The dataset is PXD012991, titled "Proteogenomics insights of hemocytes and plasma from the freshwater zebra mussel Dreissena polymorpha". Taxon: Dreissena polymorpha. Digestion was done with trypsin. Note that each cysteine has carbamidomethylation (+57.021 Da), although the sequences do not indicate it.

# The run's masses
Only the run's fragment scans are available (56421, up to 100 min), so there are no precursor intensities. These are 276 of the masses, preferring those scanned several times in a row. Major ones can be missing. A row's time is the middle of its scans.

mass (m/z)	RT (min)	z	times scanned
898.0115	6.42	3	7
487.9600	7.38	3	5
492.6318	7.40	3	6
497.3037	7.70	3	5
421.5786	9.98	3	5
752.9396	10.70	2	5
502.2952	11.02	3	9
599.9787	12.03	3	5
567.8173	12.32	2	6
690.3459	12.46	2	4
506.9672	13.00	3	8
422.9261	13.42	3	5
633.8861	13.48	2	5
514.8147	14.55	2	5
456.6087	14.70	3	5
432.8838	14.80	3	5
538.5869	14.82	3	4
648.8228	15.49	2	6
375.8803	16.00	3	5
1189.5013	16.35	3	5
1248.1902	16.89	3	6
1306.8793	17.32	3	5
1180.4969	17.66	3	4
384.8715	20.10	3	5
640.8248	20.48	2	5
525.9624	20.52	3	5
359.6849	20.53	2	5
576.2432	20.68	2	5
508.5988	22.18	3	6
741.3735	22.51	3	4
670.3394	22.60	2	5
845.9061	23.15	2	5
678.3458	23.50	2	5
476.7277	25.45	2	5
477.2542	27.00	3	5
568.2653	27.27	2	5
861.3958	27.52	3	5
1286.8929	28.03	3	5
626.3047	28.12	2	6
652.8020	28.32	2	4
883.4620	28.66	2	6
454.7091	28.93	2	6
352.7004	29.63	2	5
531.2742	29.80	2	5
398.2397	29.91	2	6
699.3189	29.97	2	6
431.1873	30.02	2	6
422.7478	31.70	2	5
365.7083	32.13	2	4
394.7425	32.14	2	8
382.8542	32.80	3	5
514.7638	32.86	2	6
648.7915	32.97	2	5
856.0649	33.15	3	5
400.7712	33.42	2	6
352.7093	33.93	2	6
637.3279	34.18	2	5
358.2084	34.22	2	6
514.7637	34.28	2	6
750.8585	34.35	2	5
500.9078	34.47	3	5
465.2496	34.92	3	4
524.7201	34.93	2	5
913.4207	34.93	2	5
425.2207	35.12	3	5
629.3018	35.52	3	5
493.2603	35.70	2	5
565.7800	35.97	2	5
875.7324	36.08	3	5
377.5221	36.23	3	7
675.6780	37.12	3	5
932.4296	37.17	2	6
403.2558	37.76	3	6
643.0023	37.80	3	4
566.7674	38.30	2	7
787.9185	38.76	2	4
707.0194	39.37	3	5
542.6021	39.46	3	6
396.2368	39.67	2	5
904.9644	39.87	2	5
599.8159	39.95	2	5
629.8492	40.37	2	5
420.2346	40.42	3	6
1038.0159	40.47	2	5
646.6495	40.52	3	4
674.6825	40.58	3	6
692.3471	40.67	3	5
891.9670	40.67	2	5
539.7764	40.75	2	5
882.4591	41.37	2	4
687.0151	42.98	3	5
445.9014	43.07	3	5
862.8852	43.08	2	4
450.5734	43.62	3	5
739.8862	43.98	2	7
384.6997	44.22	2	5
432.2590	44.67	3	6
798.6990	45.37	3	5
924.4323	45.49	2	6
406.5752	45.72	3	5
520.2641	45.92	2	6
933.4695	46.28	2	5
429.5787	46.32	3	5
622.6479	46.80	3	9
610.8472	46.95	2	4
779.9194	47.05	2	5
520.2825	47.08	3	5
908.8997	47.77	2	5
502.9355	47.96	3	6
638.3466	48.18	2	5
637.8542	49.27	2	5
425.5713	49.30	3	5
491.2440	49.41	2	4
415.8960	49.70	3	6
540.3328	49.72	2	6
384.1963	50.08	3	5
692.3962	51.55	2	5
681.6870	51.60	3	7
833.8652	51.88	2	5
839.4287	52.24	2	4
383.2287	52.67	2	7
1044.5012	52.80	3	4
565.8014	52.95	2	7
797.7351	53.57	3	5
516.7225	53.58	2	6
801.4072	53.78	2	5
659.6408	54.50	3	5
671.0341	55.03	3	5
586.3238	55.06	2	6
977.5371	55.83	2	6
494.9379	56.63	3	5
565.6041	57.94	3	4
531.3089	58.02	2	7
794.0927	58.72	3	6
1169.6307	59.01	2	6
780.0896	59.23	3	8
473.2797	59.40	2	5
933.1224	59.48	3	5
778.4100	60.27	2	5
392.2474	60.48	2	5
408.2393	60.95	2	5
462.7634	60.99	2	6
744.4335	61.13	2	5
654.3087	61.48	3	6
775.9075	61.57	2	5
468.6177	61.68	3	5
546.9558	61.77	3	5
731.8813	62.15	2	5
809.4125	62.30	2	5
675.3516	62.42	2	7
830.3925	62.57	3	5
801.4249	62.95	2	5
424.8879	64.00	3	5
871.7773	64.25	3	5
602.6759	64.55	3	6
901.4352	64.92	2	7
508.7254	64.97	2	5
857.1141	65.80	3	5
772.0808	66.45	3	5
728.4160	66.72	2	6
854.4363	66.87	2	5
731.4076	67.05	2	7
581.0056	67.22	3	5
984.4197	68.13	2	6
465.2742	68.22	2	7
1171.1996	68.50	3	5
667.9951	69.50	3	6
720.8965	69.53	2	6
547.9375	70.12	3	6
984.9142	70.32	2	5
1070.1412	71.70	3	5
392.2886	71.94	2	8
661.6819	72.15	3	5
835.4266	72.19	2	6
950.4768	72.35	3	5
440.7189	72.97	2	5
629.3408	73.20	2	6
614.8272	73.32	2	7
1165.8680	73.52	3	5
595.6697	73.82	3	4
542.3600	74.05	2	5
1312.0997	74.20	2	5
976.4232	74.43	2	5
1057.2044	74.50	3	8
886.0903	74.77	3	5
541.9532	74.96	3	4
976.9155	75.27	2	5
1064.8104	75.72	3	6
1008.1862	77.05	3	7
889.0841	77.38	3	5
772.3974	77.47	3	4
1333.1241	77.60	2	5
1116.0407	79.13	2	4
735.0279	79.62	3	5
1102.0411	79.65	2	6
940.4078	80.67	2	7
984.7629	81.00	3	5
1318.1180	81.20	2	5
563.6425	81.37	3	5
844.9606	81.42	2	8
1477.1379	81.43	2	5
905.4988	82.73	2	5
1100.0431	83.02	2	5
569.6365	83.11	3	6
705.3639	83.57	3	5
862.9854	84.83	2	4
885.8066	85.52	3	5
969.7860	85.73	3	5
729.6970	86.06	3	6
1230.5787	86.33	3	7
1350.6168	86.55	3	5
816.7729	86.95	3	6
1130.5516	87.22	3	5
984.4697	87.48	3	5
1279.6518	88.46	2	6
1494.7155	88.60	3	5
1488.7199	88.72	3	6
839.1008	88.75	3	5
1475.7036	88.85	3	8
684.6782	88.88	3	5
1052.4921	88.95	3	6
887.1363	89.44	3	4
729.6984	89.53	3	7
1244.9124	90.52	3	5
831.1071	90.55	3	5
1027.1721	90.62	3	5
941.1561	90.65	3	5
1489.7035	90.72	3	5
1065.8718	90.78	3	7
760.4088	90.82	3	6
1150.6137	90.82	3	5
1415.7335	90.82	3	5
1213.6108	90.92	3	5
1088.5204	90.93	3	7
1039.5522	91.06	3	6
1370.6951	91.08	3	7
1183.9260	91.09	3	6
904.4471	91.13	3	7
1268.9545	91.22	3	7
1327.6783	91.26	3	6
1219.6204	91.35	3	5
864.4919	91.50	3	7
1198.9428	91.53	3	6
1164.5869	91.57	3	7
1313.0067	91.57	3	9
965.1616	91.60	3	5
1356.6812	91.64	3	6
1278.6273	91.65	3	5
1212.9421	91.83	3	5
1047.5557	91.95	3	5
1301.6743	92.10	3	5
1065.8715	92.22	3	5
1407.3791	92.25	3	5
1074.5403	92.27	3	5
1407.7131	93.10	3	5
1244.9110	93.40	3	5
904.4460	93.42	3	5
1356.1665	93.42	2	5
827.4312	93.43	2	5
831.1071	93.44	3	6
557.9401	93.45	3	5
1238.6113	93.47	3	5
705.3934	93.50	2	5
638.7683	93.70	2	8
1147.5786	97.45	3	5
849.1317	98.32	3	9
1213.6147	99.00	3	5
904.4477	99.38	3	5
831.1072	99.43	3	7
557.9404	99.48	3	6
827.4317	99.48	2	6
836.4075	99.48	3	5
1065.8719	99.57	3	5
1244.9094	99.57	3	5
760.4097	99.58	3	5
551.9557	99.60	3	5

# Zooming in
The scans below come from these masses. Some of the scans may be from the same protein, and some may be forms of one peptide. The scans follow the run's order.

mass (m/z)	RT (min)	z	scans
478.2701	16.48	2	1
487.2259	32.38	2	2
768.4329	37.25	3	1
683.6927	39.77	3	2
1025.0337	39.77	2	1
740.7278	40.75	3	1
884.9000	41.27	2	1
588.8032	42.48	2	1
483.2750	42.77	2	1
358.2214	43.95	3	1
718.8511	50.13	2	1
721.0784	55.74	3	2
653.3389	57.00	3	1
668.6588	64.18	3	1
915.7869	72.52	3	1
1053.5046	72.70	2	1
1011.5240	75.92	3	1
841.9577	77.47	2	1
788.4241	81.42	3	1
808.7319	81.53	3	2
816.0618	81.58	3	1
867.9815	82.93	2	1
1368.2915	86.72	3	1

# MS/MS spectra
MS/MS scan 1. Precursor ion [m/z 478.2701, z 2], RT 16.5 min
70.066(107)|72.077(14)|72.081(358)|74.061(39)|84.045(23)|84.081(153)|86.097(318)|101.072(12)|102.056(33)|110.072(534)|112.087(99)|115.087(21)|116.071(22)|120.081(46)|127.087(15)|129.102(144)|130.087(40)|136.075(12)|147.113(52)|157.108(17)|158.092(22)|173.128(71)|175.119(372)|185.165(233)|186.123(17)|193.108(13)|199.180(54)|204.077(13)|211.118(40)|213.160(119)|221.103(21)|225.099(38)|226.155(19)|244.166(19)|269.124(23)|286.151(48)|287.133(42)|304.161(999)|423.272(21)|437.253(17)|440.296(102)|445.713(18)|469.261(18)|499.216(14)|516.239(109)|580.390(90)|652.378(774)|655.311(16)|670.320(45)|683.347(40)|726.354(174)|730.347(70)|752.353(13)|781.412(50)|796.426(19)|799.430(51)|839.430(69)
Fragment ions: y1 +R = 175.119; y2 +E = 304.161; y7 = 799.430; b6 = 652.378; y1-H2O = 157.108; y1-NH3 = 158.092; y2-H2O = 286.151; y2-NH3 = 287.133; precursor-H2O^2 = 469.261; imm. P = 70.066; imm. T = 74.061; imm. E-H2O = 84.045; imm. L/I = 86.097; imm. E = 102.056; imm. R-NH3 = 112.087
Putative peptide: RTSPPLER
Confidence in the match: 30%
Lower-ranked matches: none close

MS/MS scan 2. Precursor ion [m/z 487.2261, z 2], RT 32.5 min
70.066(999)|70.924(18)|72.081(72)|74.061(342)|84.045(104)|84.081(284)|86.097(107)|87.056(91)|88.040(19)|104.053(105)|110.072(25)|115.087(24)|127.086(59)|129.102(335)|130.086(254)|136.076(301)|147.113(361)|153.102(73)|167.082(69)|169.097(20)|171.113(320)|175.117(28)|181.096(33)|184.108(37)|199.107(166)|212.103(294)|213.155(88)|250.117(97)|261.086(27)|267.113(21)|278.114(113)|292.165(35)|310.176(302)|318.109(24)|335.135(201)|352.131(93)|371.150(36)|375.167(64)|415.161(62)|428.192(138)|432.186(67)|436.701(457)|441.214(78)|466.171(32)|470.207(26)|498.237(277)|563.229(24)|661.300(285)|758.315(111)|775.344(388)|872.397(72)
Fragment ions: y1 +K = 147.113; y2 +Y = 310.176; y3 +M = 441.214; y4 +G = 498.237; y5 +Y = 661.300; y6 +N = 775.344; y7 +P = 872.397; y7^2 = 436.701; b2 +TP = 199.107; y1-H2O = 129.102; y1-NH3 = 130.086; y2-H2O = 292.165; y6-NH3 = 758.315; y7-NH3^2 = 428.192; b2-H2O = 181.096; a1 = 74.061; a2 = 171.113; internal PN-CO = 184.108; internal PN = 212.103; internal NY-CO = 250.117; internal NY = 278.114; internal NYG = 335.135; internal YGM = 352.131; internal PNY = 375.167; internal PNYG = 432.186; internal NYGM = 466.171; internal PNYGM = 563.229; imm. P = 70.066; imm. K-NH3 = 84.081; imm. N = 87.056; imm. M = 104.053; imm. Y = 136.076
Putative peptide: TPNYGMYK
Confidence in the match: 99%
Lower-ranked matches: none close

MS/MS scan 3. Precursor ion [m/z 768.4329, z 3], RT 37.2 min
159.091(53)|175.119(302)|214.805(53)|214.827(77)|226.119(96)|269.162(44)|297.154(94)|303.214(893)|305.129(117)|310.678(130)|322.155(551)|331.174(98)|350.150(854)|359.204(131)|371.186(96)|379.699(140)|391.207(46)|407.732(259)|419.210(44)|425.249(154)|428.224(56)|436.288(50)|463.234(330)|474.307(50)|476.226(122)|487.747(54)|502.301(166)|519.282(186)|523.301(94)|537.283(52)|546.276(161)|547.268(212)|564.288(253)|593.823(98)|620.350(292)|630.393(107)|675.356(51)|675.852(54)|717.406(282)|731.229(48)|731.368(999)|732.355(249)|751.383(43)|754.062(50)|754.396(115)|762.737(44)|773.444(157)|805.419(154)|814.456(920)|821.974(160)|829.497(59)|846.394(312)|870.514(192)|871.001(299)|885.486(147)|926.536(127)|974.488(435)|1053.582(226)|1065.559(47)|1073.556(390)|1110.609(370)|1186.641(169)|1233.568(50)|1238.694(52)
Fragment ions: y1 +R = 175.119; y5 = 523.301; y6 +P = 620.350; y6^2 = 310.678; y7 +P = 717.406; y7^2 = 359.204; y8 +P = 814.456; y8^2 = 407.732; y9 +A = 885.486; y11 +PA = 1053.582; y12 +G = 1110.609; y13 +K = 1238.694; y16^2 +PPI = 773.444; y17^2 +P = 821.974; b6 = 564.288; b7^2 +P = 331.174; b8^2 +P = 379.699; b9^2 +P = 428.224; b4-NH3 = 419.210; b5-NH3 = 476.226; b6-H2O = 546.276; b6-NH3 = 547.268; b8-NH3^2 = 371.186; internal GAP = 226.119; internal GPAA = 297.154; internal PPIK = 436.288; internal PPPPI = 502.301; internal PPPPIK = 630.393
Putative peptide: QLGHGAPPPPIKGPAAPPPPPPGR
Confidence in the match: 99%
Lower-ranked matches: none close
Likely interfering peptide: WYIVKDPDTDKR (2+, m/z 768.40): y2 = 303.214; b2 = 350.150; b3 = 463.234; y6 = 731.368; b6 = 805.419; y7 = 846.394; y8 = 974.488; y9 = 1073.556; y10 = 1186.641; b10 = 1233.568

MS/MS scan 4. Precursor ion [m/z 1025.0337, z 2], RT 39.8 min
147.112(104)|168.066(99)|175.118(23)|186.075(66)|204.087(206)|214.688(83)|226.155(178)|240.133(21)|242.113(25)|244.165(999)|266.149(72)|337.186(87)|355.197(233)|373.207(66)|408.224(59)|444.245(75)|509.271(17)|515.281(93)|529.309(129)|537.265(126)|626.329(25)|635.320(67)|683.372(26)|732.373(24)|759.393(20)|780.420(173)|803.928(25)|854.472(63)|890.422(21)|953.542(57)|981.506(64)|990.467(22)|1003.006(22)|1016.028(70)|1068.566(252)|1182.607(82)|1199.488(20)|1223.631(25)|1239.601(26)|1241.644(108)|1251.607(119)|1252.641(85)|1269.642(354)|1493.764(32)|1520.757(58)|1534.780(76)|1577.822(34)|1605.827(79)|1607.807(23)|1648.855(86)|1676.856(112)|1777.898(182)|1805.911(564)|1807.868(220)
Fragment ions: y1 +K = 147.112; y2 +P = 244.165; y4 +AE = 444.245; y5 +A = 515.281; y7 +PA = 683.372; y8 +P = 780.420; y10 +NS = 981.506; y15 = 1520.757; b4 = 373.207; b5 +R = 529.309; b8 +PVE = 854.472; b9 +V = 953.542; b10 +D = 1068.566; b11 +N = 1182.607; b12 +S = 1269.642; b12^2 = 635.320; b14^2 +PP = 732.373; b15 +A = 1534.780; b16 +A = 1605.827; b17 +A = 1676.856; b18 +E = 1805.911; y2-H2O = 226.155; b3-H2O = 242.113; b4-H2O = 355.197; a12 = 1241.644; a16 = 1577.822; a17 = 1648.855; a18 = 1777.898; precursor-H2O^2 = 1016.028; internal PAA = 240.133; internal PPA = 266.149; internal PPAA = 337.186; internal PPAAA = 408.224; internal PPAAAE = 537.265
Putative peptide: GTTLRPVEVDNSPPAAAEPK
Confidence in the match: 99%
Lower-ranked matches: none close

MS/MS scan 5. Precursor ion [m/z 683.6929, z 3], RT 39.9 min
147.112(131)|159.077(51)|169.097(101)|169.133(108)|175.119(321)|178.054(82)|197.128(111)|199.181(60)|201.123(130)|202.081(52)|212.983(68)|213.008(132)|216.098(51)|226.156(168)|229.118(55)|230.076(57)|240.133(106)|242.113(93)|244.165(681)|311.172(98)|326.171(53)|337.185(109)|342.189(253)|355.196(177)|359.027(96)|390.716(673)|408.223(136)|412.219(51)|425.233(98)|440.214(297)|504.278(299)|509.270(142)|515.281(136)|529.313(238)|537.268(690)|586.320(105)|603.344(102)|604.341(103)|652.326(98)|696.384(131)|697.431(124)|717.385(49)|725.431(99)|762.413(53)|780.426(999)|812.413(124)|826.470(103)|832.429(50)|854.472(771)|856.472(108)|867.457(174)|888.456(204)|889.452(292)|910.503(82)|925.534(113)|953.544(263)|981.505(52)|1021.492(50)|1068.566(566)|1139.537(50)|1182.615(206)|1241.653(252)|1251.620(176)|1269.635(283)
The same neutral mass as scan 4, at another charge and at about the same time. The peaks in common include that scan's b10, b11, b12, y1, y2, y5, y8 and y10.
Fragment ions: y1 +K = 147.112; y2 +P = 244.165; y5 +AAE = 515.281; y6 +A = 586.320; y7^2 +P = 342.189; y8 +P = 780.426; y8^2 = 390.716; y9 +S = 867.457; y10 +N = 981.505; b2 +GT = 159.077; b5 +TLR = 529.313; b7 +PV = 725.431; b8 +E = 854.472; b9 +V = 953.544; b10 +D = 1068.566; b11 +N = 1182.615; b12 +S = 1269.635; y2-H2O = 226.156; y8-H2O = 762.413; y9-H2O^2 = 425.233; b3-H2O = 242.113; b4-H2O = 355.196; b12-H2O = 1251.620; a7 = 697.431; a12 = 1241.653; internal PA = 169.097; internal PV-CO = 169.133; internal PV = 197.128; internal VE-CO = 201.123; internal NS = 202.081; internal VE = 229.118; internal DN = 230.076; internal PAA = 240.133; internal PAAA = 311.172; internal PVE = 326.171; internal PPAA = 337.185; internal PPAAA = 408.223; internal PAAAE = 440.214; internal PPAAAE = 537.268
Putative peptide: GTTLRPVEVDNSPPAAAEPK
Confidence in the match: 99%
Lower-ranked matches: none close

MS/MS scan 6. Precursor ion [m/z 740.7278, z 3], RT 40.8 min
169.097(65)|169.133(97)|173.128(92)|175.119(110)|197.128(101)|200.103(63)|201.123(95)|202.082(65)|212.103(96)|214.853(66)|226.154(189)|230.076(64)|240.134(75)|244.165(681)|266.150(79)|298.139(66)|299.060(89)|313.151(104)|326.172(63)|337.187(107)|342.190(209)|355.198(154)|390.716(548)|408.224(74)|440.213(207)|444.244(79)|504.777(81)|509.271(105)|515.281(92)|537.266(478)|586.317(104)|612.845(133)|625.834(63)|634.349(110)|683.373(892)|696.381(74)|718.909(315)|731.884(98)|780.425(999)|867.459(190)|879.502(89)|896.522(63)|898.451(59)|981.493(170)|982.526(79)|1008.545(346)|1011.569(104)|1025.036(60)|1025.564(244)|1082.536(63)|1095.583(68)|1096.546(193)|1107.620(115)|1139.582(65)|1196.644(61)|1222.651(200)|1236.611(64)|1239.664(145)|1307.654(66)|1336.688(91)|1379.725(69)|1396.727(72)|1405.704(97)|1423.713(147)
Against scan 5, this peptide measures about 171.10 Da heavier. Shared peaks include that scan's y2, y5, y6, y7^2, y8, y8^2, y9 and y10. Shifted by that mass: that scan's b7 to 896.522 (b8 here), b8 to 1025.564 (b9 here), b10 to 1239.664 (b11 here).
Fragment ions: y2 +PK = 244.165; y4 +AE = 444.244; y5 +A = 515.281; y6 +A = 586.317; y7 +P = 683.373; y7^2 = 342.190; y8 +P = 780.425; y8^2 = 390.716; y9 +S = 867.459; y10 +N = 981.493; y14 = 1423.713; y20^2 = 1025.036; b8 = 896.522; b9 +E = 1025.564; b11 +VD = 1239.664; y2-H2O = 226.154; y3-H2O = 355.198; y14-H2O = 1405.704; b2-NH3 = 212.103; b3-NH3 = 313.151; b8-NH3 = 879.502; b9-NH3 = 1008.545; b9-NH3^2 = 504.777; b10-NH3 = 1107.620; b11-NH3 = 1222.651; b12-NH3 = 1336.688; internal PA = 169.097; internal PV-CO = 169.133; internal PV = 197.128; internal NS = 202.082; internal DN = 230.076; internal PAA = 240.134; internal PPA = 266.150; internal AEP = 298.139; internal PVE = 326.172; internal PPAA = 337.187; internal PPAAA = 408.224; internal PAAAE = 440.213; internal PPAAAE = 537.266
Putative peptide: [Carbamyl]-KGTTLRPVEVDNSPPAAAEPK
Confidence in the match: 65%
Lower-ranked matches: K[Carbamyl]GTTLRPVEVDNSPPAAAEPK 25%
The fragments leave the site open.

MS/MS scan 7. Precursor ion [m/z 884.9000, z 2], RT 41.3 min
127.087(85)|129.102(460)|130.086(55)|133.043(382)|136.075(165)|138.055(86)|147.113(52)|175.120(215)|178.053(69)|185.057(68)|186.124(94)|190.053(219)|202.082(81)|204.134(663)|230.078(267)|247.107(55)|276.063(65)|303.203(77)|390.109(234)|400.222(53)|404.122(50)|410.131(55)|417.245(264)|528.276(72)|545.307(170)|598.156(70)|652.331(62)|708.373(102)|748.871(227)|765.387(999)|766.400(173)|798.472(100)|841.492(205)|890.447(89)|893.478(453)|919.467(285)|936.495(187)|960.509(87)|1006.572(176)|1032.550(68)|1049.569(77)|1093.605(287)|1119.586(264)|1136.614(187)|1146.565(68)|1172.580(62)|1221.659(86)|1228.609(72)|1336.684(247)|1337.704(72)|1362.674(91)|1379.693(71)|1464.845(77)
Fragment ions: none
Putative peptide: unidentified

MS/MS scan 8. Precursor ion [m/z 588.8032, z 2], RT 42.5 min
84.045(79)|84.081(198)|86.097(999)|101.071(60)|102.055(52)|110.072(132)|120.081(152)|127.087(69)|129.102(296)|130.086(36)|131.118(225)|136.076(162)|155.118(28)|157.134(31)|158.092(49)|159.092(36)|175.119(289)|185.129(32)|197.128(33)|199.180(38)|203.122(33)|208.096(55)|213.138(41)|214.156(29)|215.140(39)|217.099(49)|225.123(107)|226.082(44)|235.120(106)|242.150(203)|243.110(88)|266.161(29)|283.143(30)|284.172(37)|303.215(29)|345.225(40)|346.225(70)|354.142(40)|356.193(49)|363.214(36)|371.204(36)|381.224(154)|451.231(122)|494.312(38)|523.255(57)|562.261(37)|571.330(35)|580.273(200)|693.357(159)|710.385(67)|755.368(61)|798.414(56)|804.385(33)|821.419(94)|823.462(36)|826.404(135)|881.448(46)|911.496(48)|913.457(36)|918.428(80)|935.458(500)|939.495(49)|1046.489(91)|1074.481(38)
Fragment ions: y1 +R = 175.119; y3 +FE = 451.231; y4 +E = 580.273; y5 +I = 693.357; y6 +Q = 821.419; y7 +N = 935.458; b2 +LQ = 242.150; b3 +N = 356.193; y1-NH3 = 158.092; y4-H2O = 562.261; y6-NH3 = 804.385; y7-NH3 = 918.428; y8-NH3 = 1046.489; y8-H2O^2 = 523.255; b2-NH3 = 225.123; a2 = 214.156; internal QN = 243.110; imm. E-H2O = 84.045; imm. L/I = 86.097; imm. Q = 101.071; imm. E = 102.055; imm. F = 120.081
Putative peptide: LQNQIEFER
Confidence in the match: 99%
Lower-ranked matches: none close
Likely interfering peptide: VRDPETGAIITDIPHK (3+, m/z 587.99): y2 = 284.172; b3 = 371.204; y3 = 381.224; y4 = 494.312; y6 = 710.385; b7 = 755.368; b8 = 826.404; b9 = 939.495

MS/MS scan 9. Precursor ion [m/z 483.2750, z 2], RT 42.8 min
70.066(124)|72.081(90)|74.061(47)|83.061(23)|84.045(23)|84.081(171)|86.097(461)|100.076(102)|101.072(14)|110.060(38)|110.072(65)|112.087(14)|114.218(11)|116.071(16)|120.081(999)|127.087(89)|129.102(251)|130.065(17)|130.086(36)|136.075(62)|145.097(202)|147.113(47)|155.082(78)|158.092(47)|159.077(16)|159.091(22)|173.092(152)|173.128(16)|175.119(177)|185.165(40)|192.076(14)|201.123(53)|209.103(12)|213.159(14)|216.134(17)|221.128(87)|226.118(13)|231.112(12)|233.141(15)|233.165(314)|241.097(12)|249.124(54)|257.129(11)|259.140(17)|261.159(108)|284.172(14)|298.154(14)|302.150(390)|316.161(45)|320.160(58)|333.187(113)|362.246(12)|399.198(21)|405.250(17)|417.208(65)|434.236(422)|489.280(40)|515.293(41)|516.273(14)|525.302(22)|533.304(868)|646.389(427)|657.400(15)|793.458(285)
Fragment ions: y1 +R = 175.119; y3 +GT = 333.187; y4 +T = 434.236; y5 +V = 533.304; y6 +I = 646.389; y7 +F = 793.458; b2 +AT = 173.092; b3 +F = 320.160; y1-NH3 = 158.092; y2-NH3 = 259.140; y3-NH3 = 316.161; y4-NH3 = 417.208; y5-H2O = 515.293; y5-NH3 = 516.273; b2-H2O = 155.082; b3-H2O = 302.150; a2 = 145.097; internal TG = 159.077; internal VT-CO = 173.128; internal IV-CO = 185.165; internal VT = 201.123; internal IV = 213.159; internal TF-CO = 221.128; internal TF-H2O = 231.112; internal FI-CO = 233.165; internal TF = 249.124; internal FI = 261.159; imm. V = 72.081; imm. T = 74.061; imm. L/I = 86.097; imm. R-NH3 = 112.087; imm. F = 120.081
Putative peptide: ATFIVTGTR
Confidence in the match: 99%
Lower-ranked matches: none close

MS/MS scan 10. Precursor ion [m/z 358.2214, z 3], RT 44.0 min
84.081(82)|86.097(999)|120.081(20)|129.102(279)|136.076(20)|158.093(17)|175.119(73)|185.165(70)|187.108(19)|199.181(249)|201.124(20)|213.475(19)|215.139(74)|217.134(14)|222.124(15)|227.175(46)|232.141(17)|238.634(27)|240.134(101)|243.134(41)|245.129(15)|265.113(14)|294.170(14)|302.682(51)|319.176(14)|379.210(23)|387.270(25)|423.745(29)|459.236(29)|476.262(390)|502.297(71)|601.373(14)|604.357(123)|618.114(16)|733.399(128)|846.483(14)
Fragment ions: y1 +R = 175.119; y2 +G = 232.141; y3 +F = 379.210; y4 +P = 476.262; y4^2 = 238.634; y5 +K = 604.357; y5^2 = 302.682; y6 +E = 733.399; y7 +I = 846.483; y7^2 = 423.745; b2 +II = 227.175; y1-NH3 = 158.093; y4-NH3 = 459.236; y5-NH3^2 = 294.170; a2 = 199.181; internal IE-CO = 215.139; internal PF-CO = 217.134; internal IE = 243.134; internal PF = 245.129; imm. K-NH3 = 84.081; imm. L/I = 86.097; imm. F = 120.081
Putative peptide: IIIEKPFGR
Confidence in the match: 99%
Lower-ranked matches: none close

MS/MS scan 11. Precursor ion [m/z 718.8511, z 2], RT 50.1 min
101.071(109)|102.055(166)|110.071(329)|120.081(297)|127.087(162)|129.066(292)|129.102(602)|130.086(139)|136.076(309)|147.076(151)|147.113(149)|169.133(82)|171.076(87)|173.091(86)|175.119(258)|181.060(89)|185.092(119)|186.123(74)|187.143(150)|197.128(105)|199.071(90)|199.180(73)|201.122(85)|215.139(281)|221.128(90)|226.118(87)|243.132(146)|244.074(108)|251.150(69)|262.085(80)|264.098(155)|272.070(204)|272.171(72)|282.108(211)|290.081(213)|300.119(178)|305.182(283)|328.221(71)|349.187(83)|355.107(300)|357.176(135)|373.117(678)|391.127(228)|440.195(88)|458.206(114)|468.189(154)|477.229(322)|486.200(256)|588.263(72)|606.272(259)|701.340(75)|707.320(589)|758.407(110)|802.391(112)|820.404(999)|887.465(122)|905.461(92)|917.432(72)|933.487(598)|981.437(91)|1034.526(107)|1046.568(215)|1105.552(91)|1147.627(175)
Fragment ions: y1 +K = 147.113; y3 +SA = 305.182; y5 +GD = 477.229; y6 +E = 606.272; y7 +T = 707.320; y8 +L = 820.404; y9 +I = 933.487; y10 +L = 1046.568; y11 +T = 1147.627; b2 +EC = 290.081; b3 +T = 391.127; y1-H2O = 129.102; y1-NH3 = 130.086; y2-NH3 = 201.122; y6-H2O = 588.263; y8-H2O = 802.391; b2-H2O = 272.070; b3-H2O = 373.117; b4-H2O = 486.200; a1 = 102.055; a2 = 262.085; internal TL-CO = 187.143; internal TL-H2O = 197.128; internal TL = 215.139; internal TLI = 328.221
Putative peptide: ECTLILTEGDSAK
Confidence in the match: 99%
Lower-ranked matches: none close

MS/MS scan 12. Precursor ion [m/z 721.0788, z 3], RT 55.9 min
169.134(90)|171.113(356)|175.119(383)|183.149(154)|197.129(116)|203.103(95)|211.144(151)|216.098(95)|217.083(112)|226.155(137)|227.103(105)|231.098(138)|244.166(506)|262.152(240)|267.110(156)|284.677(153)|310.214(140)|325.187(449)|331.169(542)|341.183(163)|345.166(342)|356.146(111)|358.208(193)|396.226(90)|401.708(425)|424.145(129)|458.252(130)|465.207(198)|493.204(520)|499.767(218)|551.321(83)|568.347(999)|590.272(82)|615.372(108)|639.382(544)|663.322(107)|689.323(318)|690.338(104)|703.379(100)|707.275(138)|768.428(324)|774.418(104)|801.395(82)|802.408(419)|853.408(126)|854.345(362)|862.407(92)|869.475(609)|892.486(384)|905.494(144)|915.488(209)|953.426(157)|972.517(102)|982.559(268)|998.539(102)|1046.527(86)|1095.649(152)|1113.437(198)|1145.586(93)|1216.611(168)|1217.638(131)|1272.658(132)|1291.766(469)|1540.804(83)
Fragment ions: none
Putative peptide: unidentified

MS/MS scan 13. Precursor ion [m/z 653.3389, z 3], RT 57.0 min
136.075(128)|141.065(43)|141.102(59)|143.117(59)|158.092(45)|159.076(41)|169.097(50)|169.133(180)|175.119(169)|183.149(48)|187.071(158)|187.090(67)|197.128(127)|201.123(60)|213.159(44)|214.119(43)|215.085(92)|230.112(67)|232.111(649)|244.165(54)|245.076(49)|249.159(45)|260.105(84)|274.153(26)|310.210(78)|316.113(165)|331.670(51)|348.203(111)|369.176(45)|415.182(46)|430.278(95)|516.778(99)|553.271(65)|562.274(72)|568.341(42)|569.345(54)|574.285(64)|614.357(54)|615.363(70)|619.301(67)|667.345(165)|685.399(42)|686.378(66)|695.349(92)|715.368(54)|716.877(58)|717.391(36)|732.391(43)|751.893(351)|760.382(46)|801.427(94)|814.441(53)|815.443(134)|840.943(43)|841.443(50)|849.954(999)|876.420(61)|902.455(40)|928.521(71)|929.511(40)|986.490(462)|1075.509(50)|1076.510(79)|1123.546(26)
Fragment ions: y1 +R = 175.119; y9^2 = 516.778; y10^2 +D = 574.285; y12^2 +LE = 695.349; y13^2 +L = 751.893; y14^2 +V = 801.427; y15^2 +P = 849.954; b2 +CV = 260.105; y1-NH3 = 158.092; y15-H2O^2 = 840.943; y15-NH3^2 = 841.443; a2 = 232.111; internal AS-H2O = 141.065; internal AS = 159.076; internal VP-CO = 169.133; internal VP = 197.128; internal VL = 213.159; internal ED = 245.076; internal PVL = 310.210
Putative peptide: CVPVLLEDREEASTALR
Confidence in the match: 90%
Lower-ranked matches: none close

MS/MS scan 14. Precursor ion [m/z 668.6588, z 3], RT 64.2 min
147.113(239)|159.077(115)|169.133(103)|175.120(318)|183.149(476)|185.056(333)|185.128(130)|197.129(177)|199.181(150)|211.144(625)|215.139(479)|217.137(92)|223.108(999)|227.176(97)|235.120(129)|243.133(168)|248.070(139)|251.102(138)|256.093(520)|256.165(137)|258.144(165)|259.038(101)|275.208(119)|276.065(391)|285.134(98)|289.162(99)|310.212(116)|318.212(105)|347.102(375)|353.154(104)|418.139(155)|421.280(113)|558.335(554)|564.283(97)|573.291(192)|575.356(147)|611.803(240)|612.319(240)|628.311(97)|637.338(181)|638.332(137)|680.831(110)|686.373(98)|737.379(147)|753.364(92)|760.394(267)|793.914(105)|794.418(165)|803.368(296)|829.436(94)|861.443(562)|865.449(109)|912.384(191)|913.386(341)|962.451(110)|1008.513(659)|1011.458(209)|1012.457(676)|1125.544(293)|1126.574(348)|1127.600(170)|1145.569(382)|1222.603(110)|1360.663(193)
Fragment ions: y1 +R = 175.120; y2 +N = 289.162; y5 +GLV = 558.335; y7 +SD = 760.394; y8 +T = 861.443; y9 +F = 1008.513; y10 +H = 1145.569; y10^2 = 573.291; y12 +SQ = 1360.663; y12^2 = 680.831; y13^2 +L = 737.379; y14^2 +L = 793.914; y15^2 +A = 829.436; b2 +DC = 276.065; b3 +A = 347.102; b4 +A = 418.139; y10-H2O^2 = 564.283; y11-H2O^2 = 628.311; a2 = 248.070; internal AAL = 256.165; internal SQH = 353.154; y14^2 isotope = 794.418
Putative peptide: DCAALLSQHFTSDGLVNR
Confidence in the match: 99%
Lower-ranked matches: none close

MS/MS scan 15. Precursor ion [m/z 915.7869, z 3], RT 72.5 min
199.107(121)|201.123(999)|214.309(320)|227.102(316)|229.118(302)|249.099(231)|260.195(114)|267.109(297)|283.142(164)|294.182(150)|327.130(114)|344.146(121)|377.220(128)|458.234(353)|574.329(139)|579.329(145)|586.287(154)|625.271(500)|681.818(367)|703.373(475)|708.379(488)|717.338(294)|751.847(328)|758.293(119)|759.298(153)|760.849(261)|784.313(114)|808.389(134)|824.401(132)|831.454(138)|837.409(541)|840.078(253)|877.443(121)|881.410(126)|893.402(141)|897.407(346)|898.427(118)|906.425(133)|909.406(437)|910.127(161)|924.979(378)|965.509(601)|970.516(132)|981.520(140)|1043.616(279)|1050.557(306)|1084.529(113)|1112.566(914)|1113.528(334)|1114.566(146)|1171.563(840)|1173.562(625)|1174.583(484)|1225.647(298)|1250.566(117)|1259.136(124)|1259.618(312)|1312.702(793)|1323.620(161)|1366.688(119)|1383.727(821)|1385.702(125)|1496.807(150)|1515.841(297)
Fragment ions: y4 = 579.329; y5 +E = 708.379; y6 +E = 837.409; y7 +K = 965.509; y8 +F = 1112.566; y9 +L = 1225.647; y10 +S = 1312.702; y11 +A = 1383.727; y12 +L = 1496.807; y15^2 +SQH = 924.979; y16^2 +L = 981.520; y18^2 +EH = 1114.566; y21^2 +DSS = 1259.136; y22^3 +L = 877.443; b2 +DL = 229.118; b3 +D = 344.146; b7 = 784.313; b8 +L = 897.407; b11^2 +SQH = 625.271; b12^2 +L = 681.818; b13^2 +A = 717.338; b14^2 +S = 760.849; y11-NH3 = 1366.688; b14-H2O^2 = 751.847; b15-H2O^2 = 808.389; a2 = 201.123; precursor-NH3^3 = 910.127; internal EH-H2O = 249.099; internal EH = 267.109
Putative peptide: DLDSSEHLSQHLASLFKEEQLYR
Confidence in the match: 99%
Lower-ranked matches: none close

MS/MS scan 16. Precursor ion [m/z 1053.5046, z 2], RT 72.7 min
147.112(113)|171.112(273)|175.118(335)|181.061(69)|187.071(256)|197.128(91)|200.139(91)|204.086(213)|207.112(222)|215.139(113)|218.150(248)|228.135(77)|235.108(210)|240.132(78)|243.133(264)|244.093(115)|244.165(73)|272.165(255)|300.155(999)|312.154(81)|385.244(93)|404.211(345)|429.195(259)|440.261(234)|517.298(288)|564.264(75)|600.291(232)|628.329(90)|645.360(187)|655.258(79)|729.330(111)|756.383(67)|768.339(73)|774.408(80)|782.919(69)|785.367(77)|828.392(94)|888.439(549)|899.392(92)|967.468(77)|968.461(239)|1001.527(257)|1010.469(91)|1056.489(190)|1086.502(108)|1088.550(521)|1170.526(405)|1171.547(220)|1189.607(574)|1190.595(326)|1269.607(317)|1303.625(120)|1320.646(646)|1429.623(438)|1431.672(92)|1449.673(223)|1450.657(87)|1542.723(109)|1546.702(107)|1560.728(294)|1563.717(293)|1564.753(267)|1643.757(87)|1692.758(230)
Fragment ions: y1 +K = 147.112; y2 +A = 218.150; y4 +GE = 404.211; y5 +L = 517.298; y6 +Q = 645.360; y7 +E = 774.408; y8 +N = 888.439; y9 +I = 1001.527; y10 +S = 1088.550; y11 +T = 1189.607; y12 +M = 1320.646; y13 +E = 1449.673; y14 +N = 1563.717; y15 +E = 1692.758; b2 +IG = 171.112; b3 +E = 300.155; b7 = 785.367; y2-H2O = 200.139; y6-NH3 = 628.329; y7-H2O = 756.383; y12-NH3 = 1303.625; y13-H2O = 1431.672; y14-NH3 = 1546.702; b7-NH3 = 768.339; b8-NH3 = 899.392; a3 = 272.165; internal GE = 187.071; internal EI-CO = 215.139; internal IN = 228.135; internal EI = 243.133; internal EN = 244.093; internal GEIE = 429.195
Putative peptide: IGEIENEMTSINEQLGEAK selected as M+1
Confidence in the match: 99%
Lower-ranked matches: none close

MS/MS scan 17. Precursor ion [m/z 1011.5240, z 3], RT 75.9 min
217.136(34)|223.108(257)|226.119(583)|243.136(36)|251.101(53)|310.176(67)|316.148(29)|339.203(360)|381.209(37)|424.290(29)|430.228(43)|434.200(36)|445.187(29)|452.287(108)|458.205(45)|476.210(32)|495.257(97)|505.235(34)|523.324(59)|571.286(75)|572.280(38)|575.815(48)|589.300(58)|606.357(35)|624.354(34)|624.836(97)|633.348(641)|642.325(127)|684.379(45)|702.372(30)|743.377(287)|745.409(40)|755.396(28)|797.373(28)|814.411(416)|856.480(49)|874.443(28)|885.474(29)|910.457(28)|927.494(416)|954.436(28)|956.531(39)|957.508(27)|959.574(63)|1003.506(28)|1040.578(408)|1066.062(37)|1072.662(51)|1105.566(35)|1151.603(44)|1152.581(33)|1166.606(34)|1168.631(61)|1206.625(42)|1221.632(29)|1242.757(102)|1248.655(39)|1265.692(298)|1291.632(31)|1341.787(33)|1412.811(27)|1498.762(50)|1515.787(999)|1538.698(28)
Fragment ions: y8 = 959.574; y9 +I = 1072.662; y11 +GL = 1242.757; y20^2 = 1066.062; b3 +SDL = 316.148; b4 +E = 445.187; y16-H2O^2 = 856.480; y23-NH3^2 = 1221.632
Putative peptide: SDLEQQSIDTANTSEAVGLITQVQSLKR selected as M+1
Confidence in the match: 55%
Lower-ranked matches: none close

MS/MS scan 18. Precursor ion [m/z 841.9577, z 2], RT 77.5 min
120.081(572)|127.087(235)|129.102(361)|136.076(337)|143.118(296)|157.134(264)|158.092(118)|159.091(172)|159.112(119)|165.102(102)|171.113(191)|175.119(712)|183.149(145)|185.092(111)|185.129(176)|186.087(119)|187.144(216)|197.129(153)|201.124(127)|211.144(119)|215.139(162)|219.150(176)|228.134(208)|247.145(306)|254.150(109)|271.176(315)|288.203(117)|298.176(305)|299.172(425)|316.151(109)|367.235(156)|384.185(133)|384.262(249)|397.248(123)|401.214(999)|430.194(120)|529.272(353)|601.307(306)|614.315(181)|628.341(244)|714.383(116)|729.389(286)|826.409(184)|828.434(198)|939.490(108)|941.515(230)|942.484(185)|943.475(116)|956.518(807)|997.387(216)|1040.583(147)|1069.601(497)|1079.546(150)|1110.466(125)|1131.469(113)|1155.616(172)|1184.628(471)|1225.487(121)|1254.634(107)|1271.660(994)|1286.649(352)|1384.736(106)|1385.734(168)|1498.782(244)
Fragment ions: y1 +R = 175.119; y5 = 601.307; y6 +I = 714.383; y7 +N = 828.434; y8 +L = 941.515; y9 +V = 1040.583; y10 +D = 1155.616; y11 +M = 1286.649; y12 +V = 1385.734; b2 +SP = 185.092; b3 +L = 298.176; b4 +V = 397.248; y1-NH3 = 158.092
Putative peptide: SPLVMDVLNIPNSQR
Confidence in the match: 90%
Lower-ranked matches: none close

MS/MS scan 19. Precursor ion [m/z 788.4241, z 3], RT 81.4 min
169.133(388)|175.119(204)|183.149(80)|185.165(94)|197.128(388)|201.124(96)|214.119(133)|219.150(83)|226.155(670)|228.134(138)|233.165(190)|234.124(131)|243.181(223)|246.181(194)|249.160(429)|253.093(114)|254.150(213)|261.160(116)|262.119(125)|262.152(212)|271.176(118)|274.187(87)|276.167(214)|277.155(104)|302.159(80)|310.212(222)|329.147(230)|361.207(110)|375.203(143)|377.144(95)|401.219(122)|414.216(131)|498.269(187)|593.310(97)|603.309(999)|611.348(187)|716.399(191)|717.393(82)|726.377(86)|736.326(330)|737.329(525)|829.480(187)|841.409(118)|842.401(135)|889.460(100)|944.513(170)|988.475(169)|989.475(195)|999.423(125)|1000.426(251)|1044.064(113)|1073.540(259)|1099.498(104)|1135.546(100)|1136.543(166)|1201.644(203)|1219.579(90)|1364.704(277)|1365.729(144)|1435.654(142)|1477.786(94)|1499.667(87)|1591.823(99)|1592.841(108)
Fragment ions: y1 +R = 175.119; y2 +T = 276.167; y5 +PTE = 603.309; y5^2 = 302.159; y6 +L = 716.399; y7 +L = 829.480; y8 +D = 944.513; y9 +E = 1073.540; y10 +K = 1201.644; y11 +Y = 1364.704; y12 +L = 1477.786; y13 +N = 1591.823; y14^2 +W = 889.460; y17^2 +PVL = 1044.064; b2 +IY = 277.155; a2 = 249.160; internal PVL = 310.212; internal LWN = 414.216
Putative peptide: IYPVLWNLYKEDLLPTETR
Confidence in the match: 99%
Lower-ranked matches: none close

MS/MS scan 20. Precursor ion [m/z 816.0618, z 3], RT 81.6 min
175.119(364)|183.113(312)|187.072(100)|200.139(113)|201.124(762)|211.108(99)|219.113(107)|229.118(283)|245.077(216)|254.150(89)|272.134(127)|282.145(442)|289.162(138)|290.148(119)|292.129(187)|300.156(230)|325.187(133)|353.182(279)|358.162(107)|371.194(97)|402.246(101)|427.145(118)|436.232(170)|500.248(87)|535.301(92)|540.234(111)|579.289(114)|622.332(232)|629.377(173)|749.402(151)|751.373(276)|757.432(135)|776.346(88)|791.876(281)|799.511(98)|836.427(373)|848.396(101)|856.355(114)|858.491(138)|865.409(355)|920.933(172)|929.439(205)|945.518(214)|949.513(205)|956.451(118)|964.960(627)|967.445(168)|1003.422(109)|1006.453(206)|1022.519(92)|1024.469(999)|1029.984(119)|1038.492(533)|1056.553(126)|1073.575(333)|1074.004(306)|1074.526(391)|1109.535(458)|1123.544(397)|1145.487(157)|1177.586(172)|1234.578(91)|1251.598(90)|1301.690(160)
Fragment ions: y1 +R = 175.119; y2 +N = 289.162; y3 +L = 402.246; y5 +NL = 629.377; y6 +Q = 757.432; y7 +T = 858.491; y8 +S = 945.518; y9 +Q = 1073.575; y11 +LD = 1301.690; y14^2 +GSD[Cation:Na] = 791.876; y15^2 +F = 865.409; y16^2 +Q = 929.439; y17^2 +A = 964.960; y18^2 +F = 1038.492; y19^2 +A = 1074.004; y20^2 +A = 1109.535; b2 +EV = 229.118; b3 +A = 300.156; b4 +A = 371.194; b11 = 1145.487; y2-NH3 = 272.134; y9-NH3 = 1056.553; y16-NH3^2 = 920.933; y17-NH3^2 = 956.451; y18-NH3^2 = 1029.984; b2-H2O = 211.108; b3-H2O = 282.145; b4-H2O = 353.182; b5-H2O = 500.248; a2 = 201.124; internal AF = 219.113; internal AAF = 290.148; internal FGS = 292.129
Putative peptide: EVAAFAQFGSDLDQSTQNLLNR and a sodium ion in place of a proton (+21.982 Da), position not fixed by the fragments
Confidence in the match: 90%
Lower-ranked matches: none close

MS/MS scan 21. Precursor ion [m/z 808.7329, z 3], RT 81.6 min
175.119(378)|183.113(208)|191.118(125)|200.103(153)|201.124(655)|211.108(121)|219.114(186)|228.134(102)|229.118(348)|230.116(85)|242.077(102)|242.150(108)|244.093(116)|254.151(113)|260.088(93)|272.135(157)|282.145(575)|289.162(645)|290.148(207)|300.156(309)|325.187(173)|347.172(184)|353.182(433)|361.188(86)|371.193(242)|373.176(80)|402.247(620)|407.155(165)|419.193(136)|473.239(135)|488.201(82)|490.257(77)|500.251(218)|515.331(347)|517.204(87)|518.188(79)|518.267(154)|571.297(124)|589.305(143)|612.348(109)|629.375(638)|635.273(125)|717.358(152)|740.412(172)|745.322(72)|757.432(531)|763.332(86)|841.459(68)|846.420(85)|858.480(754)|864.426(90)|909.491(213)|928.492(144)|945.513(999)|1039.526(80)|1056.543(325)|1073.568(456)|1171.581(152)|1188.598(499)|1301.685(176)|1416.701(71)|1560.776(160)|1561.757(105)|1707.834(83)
Compared with scan 20, this peptide measures about 21.99 Da lighter. Recurring here: scan 20's y2, y3, y5, y6, y7, y8, y9 and y11.
Fragment ions: y1 +R = 175.119; y2 +N = 289.162; y3 +L = 402.247; y4 +L = 515.331; y5 +N = 629.375; y6 +Q = 757.432; y7 +T = 858.480; y8 +S = 945.513; y9 +Q = 1073.568; y10 +D = 1188.598; y11 +L = 1301.685; y12 +D = 1416.701; y14 +GS = 1560.776; y15 +F = 1707.834; b2 +EV = 229.118; b3 +A = 300.156; b4 +A = 371.193; b5 +F = 518.267; b6 +A = 589.305; b7 +Q = 717.358; b8 +F = 864.426; y2-NH3 = 272.135; y5-NH3 = 612.348; y6-NH3 = 740.412; y7-NH3 = 841.459; y8-NH3 = 928.492; y9-NH3 = 1056.543; y10-NH3 = 1171.581; b2-H2O = 211.108; b3-H2O = 282.145; b4-H2O = 353.182; b5-H2O = 500.251; b8-H2O = 846.420; a2 = 201.124; internal AF-CO = 191.118; internal AQ = 200.103; internal AF = 219.114; internal NL = 228.134; internal GSD-H2O = 242.077; internal VAA = 242.150; internal DQ = 244.093; internal GSD = 260.088; internal FAQ = 347.172; internal AAFA = 361.188; internal GSDL = 373.176; internal FGSD = 407.155
Putative peptide: EVAAFAQFGSDLDQSTQNLLNR
Confidence in the match: 99%
Lower-ranked matches: none close

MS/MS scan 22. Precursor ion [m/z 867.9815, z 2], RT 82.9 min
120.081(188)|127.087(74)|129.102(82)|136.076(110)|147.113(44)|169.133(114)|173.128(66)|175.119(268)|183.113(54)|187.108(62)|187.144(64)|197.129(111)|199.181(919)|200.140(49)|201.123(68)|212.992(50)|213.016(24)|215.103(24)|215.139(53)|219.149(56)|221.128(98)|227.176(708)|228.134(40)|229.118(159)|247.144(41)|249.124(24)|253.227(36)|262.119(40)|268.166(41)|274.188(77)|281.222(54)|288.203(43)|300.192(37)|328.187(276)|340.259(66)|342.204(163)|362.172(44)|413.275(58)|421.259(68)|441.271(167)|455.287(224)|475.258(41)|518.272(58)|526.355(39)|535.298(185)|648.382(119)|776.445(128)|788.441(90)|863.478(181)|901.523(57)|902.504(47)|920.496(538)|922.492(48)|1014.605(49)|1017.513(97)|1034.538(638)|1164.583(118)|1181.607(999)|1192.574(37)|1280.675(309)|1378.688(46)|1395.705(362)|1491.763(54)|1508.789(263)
Fragment ions: y1 +R = 175.119; y2 +V = 274.188; y3 +F = 421.259; y4 +N = 535.298; y5 +I = 648.382; y6 +Q = 776.445; y7 +S = 863.478; y8 +G = 920.496; y9 +N = 1034.538; y10 +F = 1181.607; y11 +V = 1280.675; y12 +D = 1395.705; y13 +L = 1508.789; b2 +LI = 227.176; b3 +L = 340.259; b4 +D = 455.287; y4-NH3 = 518.272; y9-NH3 = 1017.513; y10-NH3 = 1164.583; y12-NH3 = 1378.688; y13-NH3 = 1491.763; a2 = 199.181; internal DV-CO = 187.108; internal IN-CO = 200.140; internal LD-CO = 201.123; internal DV = 215.103; internal VF-CO = 219.149; internal IN = 228.134; internal LD = 229.118; internal VF = 247.144; internal FN = 262.119; internal LDV = 328.187; internal ILD = 342.204; internal DVF = 362.172; internal ILDV = 441.271; internal LDVF = 475.258; imm. F = 120.081
Putative peptide: LILDVFNGSQINFVR
Confidence in the match: 99%
Lower-ranked matches: none close

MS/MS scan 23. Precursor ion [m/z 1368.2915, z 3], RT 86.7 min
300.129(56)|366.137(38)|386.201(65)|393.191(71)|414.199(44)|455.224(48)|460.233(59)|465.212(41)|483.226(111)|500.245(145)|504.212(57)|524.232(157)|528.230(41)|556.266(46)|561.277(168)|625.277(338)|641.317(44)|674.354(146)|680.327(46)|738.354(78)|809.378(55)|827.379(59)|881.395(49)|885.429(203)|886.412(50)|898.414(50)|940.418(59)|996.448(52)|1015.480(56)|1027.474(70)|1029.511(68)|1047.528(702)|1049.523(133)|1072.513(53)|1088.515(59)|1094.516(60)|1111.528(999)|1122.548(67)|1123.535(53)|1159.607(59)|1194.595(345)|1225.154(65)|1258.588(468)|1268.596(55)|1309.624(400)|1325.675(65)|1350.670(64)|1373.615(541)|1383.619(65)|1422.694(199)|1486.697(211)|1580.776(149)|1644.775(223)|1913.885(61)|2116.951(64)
Fragment ions: none
Putative peptide: unassigned

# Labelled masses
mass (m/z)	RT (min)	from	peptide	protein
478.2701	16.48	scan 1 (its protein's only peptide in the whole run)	RTSPPLER (only a guess)	Uncharacterized protein (A0A9D4KPB7), if the peptide is right (rests on one peptide)
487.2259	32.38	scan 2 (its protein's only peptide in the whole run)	TPNYGMYK	Cellulase (A0A9D4CH08) (rests on one peptide)
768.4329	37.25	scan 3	QLGHGAPPPPIKGPAAPPPPPPGR	Neural Wiskott-Aldrich syndrome protein (A0A9D4S7H5)
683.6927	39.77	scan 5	GTTLRPVEVDNSPPAAAEPK	Neural Wiskott-Aldrich syndrome protein (A0A9D4S7H5)
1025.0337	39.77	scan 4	GTTLRPVEVDNSPPAAAEPK	Neural Wiskott-Aldrich syndrome protein (A0A9D4S7H5)
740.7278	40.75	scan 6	[Carbamyl]-KGTTLRPVEVDNSPPAAAEPK (site uncertain)	Neural Wiskott-Aldrich syndrome protein (A0A9D4S7H5)
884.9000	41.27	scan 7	unlabelled	-
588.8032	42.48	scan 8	LQNQIEFER	SMC hinge domain-containing protein (A0A9D4GPU6)
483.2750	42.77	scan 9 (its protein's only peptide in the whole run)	ATFIVTGTR	UspA domain-containing protein (A0A9D4GNI9) (rests on one peptide)
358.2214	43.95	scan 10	IIIEKPFGR	Glucose-6-phosphate 1-dehydrogenase (A0A9D4NGH1)
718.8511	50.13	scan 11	ECTLILTEGDSAK	DNA topoisomerase 2 (A0A9D4IBP9)
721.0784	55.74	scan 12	unlabelled	-
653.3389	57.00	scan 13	CVPVLLEDREEASTALR	Dynein heavy chain, cytoplasmic (A0A9D4R1R3)
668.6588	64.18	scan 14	DCAALLSQHFTSDGLVNR	Dynein heavy chain, cytoplasmic (A0A9D4R1R3)
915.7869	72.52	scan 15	DLDSSEHLSQHLASLFKEEQLYR	Glucose-6-phosphate 1-dehydrogenase (A0A9D4NGH1)
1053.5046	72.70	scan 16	IGEIENEMTSINEQLGEAK selected as M+1	SMC hinge domain-containing protein (A0A9D4GPU6)
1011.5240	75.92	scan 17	SDLEQQSIDTANTSEAVGLITQVQSLKR selected as M+1 (uncertain)	Dynein heavy chain, cytoplasmic (A0A9D4R1R3), if the peptide is right
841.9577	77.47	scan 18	SPLVMDVLNIPNSQR	Dynein heavy chain, cytoplasmic (A0A9D4R1R3)
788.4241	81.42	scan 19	IYPVLWNLYKEDLLPTETR	Glucose-6-phosphate 1-dehydrogenase (A0A9D4NGH1)
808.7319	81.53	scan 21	EVAAFAQFGSDLDQSTQNLLNR	ATP synthase alpha subunit C-terminal domain-containing protein (A0A9D4QQG4)
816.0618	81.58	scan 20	EVAAFAQFGSDLDQSTQNLLNR with a sodium ion in place of a proton (+21.982 Da); the site is not settled	ATP synthase alpha subunit C-terminal domain-containing protein (A0A9D4QQG4)
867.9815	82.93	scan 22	LILDVFNGSQINFVR	Glucose-6-phosphate 1-dehydrogenase (A0A9D4NGH1)
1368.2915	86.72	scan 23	unlabelled	-

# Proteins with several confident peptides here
- Scans 3, 4, 5 and 6: 3 peptides of Neural Wiskott-Aldrich syndrome protein (DPMN_016775, A0A9D4S7H5). These scans cover residues 338-361 and 442-462 of its 500 residues.
- Scans 8 and 16: 2 peptides of SMC hinge domain-containing protein (DPMN_121292, A0A9D4GPU6). These scans cover residues 434-452 and 783-791 of its 1217 residues.
- Scans 10, 15, 19 and 22: 4 peptides of Glucose-6-phosphate 1-dehydrogenase (DPMN_018013, A0A9D4NGH1). These scans cover residues 59-77, 176-207 and 450-464 of its 525 residues.
- Scans 13, 14 and 18: 3 peptides of Dynein heavy chain, cytoplasmic (DPMN_093307, A0A9D4R1R3). These scans cover residues 31-47, 1584-1598 and 2412-2429 of its 4291 residues. Scan 17 may belong here too.